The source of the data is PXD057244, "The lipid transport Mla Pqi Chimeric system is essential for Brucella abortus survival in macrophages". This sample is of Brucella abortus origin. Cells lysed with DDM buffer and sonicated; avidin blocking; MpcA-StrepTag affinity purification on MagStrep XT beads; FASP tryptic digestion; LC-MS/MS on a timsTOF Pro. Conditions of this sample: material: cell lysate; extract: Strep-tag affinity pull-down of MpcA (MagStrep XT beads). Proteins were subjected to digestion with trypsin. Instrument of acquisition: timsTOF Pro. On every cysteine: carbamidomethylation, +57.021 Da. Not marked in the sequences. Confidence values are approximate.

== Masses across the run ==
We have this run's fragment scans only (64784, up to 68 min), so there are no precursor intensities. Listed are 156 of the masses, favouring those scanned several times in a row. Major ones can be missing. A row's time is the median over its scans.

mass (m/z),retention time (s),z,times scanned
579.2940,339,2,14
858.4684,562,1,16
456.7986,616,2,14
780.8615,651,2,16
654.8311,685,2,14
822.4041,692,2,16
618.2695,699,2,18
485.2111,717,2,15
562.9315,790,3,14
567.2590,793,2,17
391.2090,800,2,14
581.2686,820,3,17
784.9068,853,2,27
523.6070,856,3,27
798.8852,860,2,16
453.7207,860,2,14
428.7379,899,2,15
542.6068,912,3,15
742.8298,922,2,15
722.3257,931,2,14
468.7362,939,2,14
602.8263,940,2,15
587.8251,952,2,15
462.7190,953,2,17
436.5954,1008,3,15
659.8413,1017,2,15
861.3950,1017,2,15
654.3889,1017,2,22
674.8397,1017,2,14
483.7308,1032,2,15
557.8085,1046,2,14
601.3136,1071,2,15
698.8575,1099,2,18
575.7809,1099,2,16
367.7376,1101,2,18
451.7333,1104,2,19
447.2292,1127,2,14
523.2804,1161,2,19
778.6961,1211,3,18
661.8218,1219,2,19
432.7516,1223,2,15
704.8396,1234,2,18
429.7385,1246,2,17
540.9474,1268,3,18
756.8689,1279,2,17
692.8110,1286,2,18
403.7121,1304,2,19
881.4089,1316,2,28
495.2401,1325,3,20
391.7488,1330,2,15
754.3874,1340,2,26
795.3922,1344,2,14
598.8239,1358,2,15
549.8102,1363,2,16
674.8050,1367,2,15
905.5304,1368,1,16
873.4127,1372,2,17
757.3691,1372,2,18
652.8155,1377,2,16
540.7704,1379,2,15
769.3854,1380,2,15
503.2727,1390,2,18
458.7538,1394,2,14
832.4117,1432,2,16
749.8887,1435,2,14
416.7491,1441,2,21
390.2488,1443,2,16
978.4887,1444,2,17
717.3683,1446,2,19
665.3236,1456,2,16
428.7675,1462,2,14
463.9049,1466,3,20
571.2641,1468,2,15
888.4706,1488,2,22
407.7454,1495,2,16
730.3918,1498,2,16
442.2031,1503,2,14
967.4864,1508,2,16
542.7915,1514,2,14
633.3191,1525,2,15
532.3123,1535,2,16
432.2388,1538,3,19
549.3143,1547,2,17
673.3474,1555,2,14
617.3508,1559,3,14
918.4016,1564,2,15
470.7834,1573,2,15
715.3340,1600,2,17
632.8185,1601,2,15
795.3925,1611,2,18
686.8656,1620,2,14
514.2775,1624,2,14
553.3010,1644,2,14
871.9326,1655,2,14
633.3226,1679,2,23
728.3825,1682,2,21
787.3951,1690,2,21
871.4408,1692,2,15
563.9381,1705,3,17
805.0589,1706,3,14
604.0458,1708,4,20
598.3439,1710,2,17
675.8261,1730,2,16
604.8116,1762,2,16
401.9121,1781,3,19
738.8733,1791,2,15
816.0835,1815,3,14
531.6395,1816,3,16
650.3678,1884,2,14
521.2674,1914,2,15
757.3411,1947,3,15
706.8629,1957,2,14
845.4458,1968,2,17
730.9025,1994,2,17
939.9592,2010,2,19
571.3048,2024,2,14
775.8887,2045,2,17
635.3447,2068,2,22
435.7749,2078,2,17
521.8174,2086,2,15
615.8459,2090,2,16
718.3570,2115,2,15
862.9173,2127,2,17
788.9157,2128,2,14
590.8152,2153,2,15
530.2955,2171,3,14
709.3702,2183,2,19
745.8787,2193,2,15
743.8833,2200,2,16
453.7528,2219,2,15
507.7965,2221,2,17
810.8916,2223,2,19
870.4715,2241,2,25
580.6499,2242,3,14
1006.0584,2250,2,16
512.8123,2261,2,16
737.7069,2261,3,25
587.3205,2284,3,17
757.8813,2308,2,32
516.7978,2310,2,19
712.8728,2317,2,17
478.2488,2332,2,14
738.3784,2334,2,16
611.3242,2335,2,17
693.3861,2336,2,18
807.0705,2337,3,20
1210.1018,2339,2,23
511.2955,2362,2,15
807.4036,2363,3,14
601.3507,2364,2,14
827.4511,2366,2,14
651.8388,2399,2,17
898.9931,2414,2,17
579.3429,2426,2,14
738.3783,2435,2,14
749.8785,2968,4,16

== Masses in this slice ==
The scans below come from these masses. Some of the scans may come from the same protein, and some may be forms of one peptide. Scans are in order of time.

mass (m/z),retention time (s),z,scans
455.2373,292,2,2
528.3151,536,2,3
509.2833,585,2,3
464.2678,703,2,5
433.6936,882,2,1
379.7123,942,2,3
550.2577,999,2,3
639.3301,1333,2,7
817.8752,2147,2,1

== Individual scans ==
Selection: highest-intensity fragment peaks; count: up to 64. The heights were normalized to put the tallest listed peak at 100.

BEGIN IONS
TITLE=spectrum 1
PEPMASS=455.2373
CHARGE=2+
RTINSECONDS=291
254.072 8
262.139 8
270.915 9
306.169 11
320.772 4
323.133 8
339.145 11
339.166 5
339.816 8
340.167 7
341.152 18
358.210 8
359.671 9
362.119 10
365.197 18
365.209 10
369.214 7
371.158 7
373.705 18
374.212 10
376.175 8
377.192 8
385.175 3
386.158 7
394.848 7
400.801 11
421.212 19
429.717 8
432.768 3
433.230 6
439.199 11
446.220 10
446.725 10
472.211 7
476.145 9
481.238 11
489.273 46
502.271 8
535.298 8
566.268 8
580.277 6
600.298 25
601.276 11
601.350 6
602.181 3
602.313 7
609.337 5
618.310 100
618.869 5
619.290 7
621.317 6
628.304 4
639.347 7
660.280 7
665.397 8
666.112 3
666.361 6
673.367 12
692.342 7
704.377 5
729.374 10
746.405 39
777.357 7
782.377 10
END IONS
Match: YKEINDK [confident, 98%]
Peak assignments:
ion	m/z
y5	618.310
y4	489.273
y6	746.405
y5-H2O	600.298
b3	421.212
y6^2	373.705
y6-NH3^2	365.197
y5-NH3	601.276
precursor-NH3^2	446.725
y6-NH3	729.374
y2	262.139

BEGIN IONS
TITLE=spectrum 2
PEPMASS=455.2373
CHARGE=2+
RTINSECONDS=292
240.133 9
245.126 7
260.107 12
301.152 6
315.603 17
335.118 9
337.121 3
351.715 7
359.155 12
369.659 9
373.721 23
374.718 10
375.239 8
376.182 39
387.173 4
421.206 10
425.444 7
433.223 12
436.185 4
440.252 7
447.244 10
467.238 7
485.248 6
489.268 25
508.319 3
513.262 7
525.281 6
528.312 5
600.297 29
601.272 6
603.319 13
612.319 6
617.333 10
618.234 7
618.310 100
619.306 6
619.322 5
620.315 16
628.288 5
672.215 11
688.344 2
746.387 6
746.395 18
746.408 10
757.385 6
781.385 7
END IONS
The same precursor as scan 1 and at about the same time. Recurring here: scan 1's b3, y4, y5 and y6.
Match: YKEINDK [confident, 98%]
Peak assignments:
ion	m/z
y5	618.310
y3	376.182
y5-H2O	600.297
y4	489.268
y3-NH3	359.155
y6	746.408
b3	421.206

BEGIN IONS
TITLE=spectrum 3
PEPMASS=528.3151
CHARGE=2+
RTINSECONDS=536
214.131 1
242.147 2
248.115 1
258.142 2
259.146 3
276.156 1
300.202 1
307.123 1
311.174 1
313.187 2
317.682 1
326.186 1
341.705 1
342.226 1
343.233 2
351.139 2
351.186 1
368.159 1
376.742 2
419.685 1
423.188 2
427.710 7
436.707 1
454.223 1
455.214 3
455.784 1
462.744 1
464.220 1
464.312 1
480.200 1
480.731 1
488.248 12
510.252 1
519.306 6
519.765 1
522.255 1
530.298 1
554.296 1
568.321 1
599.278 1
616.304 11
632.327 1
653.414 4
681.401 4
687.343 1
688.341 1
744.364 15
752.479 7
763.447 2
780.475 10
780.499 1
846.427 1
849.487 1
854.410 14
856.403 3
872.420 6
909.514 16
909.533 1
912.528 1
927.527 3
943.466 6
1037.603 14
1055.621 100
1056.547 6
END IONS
Match: KGRPELVEK [confident, 99%]
Peak assignments:
ion	m/z
precursor	1055.621
b8	909.514
b7	780.475
a7	752.479
precursor-H2O^2	519.306
b6	681.401
a6	653.414
y8	927.527
b7-NH3	763.447
b5	568.321
b3	342.226
y2	276.156

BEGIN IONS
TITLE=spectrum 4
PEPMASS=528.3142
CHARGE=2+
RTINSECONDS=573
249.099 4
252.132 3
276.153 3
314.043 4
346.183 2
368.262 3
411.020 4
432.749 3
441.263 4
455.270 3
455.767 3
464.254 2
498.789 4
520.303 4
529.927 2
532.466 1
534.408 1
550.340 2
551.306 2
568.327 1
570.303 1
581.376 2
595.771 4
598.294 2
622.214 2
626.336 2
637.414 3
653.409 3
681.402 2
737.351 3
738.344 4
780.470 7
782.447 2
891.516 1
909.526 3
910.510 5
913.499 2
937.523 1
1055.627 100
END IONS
The same precursor as scan 3. The peaks in common include scan 3's b5, b6, b7, b8 and y2.
Match: KGRPELVEK [fairly confident, 90%]
Peak assignments:
ion	m/z
precursor	1055.627
b7	780.470
y8-NH3	910.510
b8^2	455.270
y2	276.153
a6	653.409
b8	909.526
b6	681.402
b8-H2O	891.516
b5	568.327

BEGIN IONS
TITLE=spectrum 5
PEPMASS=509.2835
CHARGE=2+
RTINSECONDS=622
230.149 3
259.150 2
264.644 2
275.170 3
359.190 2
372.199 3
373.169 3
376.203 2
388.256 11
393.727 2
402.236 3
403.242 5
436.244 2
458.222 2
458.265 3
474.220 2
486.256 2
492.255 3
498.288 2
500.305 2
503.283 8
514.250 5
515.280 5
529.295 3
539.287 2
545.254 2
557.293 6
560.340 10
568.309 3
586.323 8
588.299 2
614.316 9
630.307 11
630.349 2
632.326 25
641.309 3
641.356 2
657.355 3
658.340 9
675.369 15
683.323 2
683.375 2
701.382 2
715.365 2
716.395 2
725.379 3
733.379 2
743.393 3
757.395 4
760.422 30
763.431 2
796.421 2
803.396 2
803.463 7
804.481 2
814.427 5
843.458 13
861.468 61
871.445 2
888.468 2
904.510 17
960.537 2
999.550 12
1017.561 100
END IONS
Match: GVTKEDLAGK [confident, 99%]
Peak assignments:
ion	m/z
precursor	1017.561
y8	861.468
y7	760.422
y6	632.326
y8-H2O	843.458
y4	388.256
b6	630.307
y6-H2O	614.316
y5	503.283
b8	814.427
b5	515.280
int(KED)	373.169
a3	230.149
b7-H2O	725.379
y3	275.170
b7	743.393
b7^2	372.199
int(TKED)	474.220
b8-H2O	796.421
y5-NH3	486.256
b9	871.445
y9	960.537
int(TKE)	359.190

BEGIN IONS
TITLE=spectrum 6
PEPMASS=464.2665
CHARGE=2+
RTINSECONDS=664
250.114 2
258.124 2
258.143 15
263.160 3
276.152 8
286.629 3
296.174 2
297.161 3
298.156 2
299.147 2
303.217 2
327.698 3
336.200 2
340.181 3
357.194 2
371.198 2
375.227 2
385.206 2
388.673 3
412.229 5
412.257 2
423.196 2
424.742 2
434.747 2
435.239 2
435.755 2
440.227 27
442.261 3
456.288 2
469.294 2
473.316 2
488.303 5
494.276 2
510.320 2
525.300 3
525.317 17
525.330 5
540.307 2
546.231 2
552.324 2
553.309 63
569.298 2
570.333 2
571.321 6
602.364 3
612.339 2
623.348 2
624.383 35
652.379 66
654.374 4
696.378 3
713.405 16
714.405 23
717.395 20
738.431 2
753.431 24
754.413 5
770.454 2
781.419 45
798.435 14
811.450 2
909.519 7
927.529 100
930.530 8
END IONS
Compared with scan 4, this peptide measures about 128.10 Da lighter. Shared peaks include scan 4's y2. Moved by the same mass: that scan's b5 to 440.227 (b4 here), b6 to 553.309 (b5 here), b7 to 652.379 (b6 here), b8 to 781.419 (b7 here).
Match: GRPELVEK [confident, 99%]
Peak assignments:
ion	m/z
precursor	927.529
b6	652.379
b5	553.309
b7	781.419
a6	624.383
b4	440.227
a7	753.431
y6	714.405
a5	525.317
y2-H2O	258.143
y2	276.152
a4	412.229
y4	488.303
y7^2	435.755
y3	375.227
b4-NH3	423.196

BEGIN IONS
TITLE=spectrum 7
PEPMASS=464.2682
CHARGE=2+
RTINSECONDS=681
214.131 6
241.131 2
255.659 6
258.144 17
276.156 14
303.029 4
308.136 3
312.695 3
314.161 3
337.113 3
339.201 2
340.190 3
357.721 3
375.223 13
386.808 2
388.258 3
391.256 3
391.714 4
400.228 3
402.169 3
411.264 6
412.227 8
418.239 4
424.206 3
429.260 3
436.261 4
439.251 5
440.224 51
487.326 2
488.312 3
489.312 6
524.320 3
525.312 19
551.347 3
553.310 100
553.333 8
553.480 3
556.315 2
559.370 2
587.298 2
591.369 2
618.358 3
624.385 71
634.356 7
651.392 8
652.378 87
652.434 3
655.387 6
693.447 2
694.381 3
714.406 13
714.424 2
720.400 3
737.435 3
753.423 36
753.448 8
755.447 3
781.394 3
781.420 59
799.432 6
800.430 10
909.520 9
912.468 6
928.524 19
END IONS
The same precursor as scan 6 and at about the same time. Recurring here: scan 6's b4, b5, b6, b7, y2, y3, y4 and y6.
Match: GRPELVEK [confident, 99%]
Peak assignments:
ion	m/z
b5	553.310
b6	652.378
a6	624.385
b7	781.420
b4	440.224
a7	753.423
a5	525.312
y2-H2O	258.144
y2	276.156
y3	375.223
y6	714.406
b2	214.131
int(PEL)	340.190
y4	488.312

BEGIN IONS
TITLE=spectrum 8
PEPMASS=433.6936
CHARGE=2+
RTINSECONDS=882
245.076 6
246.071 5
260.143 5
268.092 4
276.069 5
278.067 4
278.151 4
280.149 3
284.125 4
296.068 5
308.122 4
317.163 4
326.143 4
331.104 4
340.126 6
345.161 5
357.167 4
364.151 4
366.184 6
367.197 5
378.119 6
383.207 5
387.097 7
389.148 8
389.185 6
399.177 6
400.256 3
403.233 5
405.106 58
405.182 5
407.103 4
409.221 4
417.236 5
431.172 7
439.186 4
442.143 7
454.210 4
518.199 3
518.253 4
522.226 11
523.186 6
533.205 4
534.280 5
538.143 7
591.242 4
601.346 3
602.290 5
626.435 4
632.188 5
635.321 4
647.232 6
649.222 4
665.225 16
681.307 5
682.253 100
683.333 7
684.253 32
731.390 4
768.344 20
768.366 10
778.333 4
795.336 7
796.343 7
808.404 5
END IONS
Match: ALCDEMK [confident, 99%]
Peak assignments:
ion	m/z
y5	682.253
int(CDE)	405.106
y5-NH3	665.225
y4	522.226
int(LCD)	389.148
int(CDE-H2O)	387.097
y6	795.336
y6 13C	796.343
y3-H2O	389.185
y2-H2O	260.143
b3	345.161
a3	317.163
y2	278.151

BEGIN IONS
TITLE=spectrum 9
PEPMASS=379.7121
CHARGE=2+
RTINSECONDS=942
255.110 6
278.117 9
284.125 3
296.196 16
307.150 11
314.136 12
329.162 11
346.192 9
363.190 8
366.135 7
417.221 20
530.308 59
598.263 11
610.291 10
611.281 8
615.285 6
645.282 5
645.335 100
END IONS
Match: LDLANGR [confident, 98%]
Peak assignments:
ion	m/z
y6	645.335
y5	530.308
y4	417.221
y3-NH3	329.162

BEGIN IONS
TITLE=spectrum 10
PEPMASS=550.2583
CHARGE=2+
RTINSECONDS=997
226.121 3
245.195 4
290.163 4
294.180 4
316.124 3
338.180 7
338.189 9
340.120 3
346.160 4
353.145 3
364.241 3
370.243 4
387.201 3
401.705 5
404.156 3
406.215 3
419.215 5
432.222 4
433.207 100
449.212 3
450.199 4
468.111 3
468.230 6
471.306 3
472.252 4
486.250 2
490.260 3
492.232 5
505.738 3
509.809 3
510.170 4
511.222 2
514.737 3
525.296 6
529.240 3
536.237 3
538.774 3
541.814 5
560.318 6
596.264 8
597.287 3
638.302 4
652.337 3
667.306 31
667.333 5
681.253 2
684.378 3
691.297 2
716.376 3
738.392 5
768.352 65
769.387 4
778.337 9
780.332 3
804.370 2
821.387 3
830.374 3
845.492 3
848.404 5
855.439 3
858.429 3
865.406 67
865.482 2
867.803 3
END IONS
Match: AYPTAEEYR [confident, 99%]
Peak assignments:
ion	m/z
b4	433.207
y7	865.406
y6	768.352
y5	667.306
y4	596.264
y2	338.180
y3-NH3	450.199
y3-H2O	449.212
y8-H2O^2	505.738
y8^2	514.737
int(PTAEEY)	691.297

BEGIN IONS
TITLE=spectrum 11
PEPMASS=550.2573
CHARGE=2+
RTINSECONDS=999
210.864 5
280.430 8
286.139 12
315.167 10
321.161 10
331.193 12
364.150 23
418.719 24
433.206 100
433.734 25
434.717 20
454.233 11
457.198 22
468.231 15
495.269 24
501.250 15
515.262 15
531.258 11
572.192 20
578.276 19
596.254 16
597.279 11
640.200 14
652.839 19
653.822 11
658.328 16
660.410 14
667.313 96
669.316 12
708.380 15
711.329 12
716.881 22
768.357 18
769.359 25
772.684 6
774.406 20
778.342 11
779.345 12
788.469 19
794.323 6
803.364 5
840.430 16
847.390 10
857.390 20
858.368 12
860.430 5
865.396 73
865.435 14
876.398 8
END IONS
Same precursor as scan 10 and at about the same time. Shared peaks include that scan's b4, y5, y6 and y7.
Match: AYPTAEEYR [fairly confident, 90%]
Peak assignments:
ion	m/z
b4	433.206
y5	667.313
y7	865.396
y6	768.357
y2-NH3	321.161
y7-H2O	847.390

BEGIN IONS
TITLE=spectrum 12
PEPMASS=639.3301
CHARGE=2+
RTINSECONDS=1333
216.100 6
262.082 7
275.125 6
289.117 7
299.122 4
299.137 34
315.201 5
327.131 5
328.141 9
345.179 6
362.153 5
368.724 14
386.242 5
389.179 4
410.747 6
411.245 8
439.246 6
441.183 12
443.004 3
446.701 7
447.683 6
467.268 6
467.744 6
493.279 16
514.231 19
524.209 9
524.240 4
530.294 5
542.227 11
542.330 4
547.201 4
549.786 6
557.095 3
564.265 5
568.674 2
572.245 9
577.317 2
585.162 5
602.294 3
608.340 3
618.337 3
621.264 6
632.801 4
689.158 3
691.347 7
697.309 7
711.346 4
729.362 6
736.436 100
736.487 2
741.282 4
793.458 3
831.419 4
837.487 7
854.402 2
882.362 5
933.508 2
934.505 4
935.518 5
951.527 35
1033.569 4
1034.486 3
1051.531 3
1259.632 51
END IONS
Match: YYNTPPGVAAPK [confident, 99%]
Peak assignments:
ion	m/z
y8	736.436
y10	951.527
a2	299.137
a4	514.231
int(PPGVAA)	493.279
y8^2	368.724
b3	441.183
b4	542.227
b4-H2O	524.209
y9	837.487
y10-H2O^2	467.268
y10-NH3^2	467.744
int(NT)	216.100
b5-H2O	621.264
y4	386.242
y3	315.201
b2	327.131
y6	542.330
y10-NH3	934.505
b10	1034.486
y10-H2O	933.508

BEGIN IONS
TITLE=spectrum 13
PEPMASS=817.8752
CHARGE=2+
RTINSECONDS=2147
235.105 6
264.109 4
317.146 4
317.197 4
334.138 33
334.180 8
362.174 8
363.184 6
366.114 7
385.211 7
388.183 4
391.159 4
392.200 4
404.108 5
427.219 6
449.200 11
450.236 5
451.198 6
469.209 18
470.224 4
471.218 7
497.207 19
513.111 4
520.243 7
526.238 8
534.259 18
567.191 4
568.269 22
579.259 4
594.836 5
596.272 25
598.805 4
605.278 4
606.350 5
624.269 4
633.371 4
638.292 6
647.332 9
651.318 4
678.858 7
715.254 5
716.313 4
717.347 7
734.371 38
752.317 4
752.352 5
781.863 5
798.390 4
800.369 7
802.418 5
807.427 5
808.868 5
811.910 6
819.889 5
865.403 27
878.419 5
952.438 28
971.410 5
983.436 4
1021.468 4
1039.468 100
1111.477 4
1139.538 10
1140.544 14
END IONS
Match: FDAYVSSMSITEER [confident, 99%]
Peak assignments:
ion	m/z
y9	1039.468
y6	734.371
b3	334.138
y8	952.438
y7	865.403
b5	596.272
b4	497.207
y4	534.259
a4	469.209
int(DAYV)	449.200
y5	647.332
y9^2	520.243
y6-NH3	717.347
a2	235.105
precursor-H2O^2	808.868
y11^2	651.318
b7-H2O	752.317
y9-H2O	1021.468

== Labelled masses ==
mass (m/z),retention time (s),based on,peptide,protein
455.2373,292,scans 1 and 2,YKEINDK,"Hypothetical amino-acid ABC transporter, periplasmic binding protein protein (Q57DP4)"
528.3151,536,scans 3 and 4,KGRPELVEK,"Hypothetical amino-acid ABC transporter, periplasmic binding protein protein (Q57DP4)"
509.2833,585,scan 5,GVTKEDLAGK,"Hypothetical amino-acid ABC transporter, periplasmic binding protein protein (Q57DP4)"
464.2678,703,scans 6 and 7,GRPELVEK,"Hypothetical amino-acid ABC transporter, periplasmic binding protein protein (Q57DP4)"
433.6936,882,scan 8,ALCDEMK,"Hypothetical amino-acid ABC transporter, periplasmic binding protein protein (Q57DP4)"
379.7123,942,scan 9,LDLANGR,"Hypothetical amino-acid ABC transporter, periplasmic binding protein protein (Q57DP4)"
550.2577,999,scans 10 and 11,AYPTAEEYR,"Hypothetical amino-acid ABC transporter, periplasmic binding protein protein (Q57DP4)"
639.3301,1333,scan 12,YYNTPPGVAAPK,"Hypothetical amino-acid ABC transporter, periplasmic binding protein protein (Q57DP4)"
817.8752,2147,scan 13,FDAYVSSMSITEER,"Hypothetical amino-acid ABC transporter, periplasmic binding protein protein (Q57DP4)"

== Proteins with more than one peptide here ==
- Scans 1, 2, 3, 4, 5, 6, 7, 8, 9, 10, 11, 12 and 13: 9 peptides of Hypothetical amino-acid ABC transporter, periplasmic binding protein protein (BruAb1_0874, Q57DP4). These scans cover residues 60-66, 88-101, 111-122, 128-137, 162-177, 223-231 and 245-251 of its 262 residues.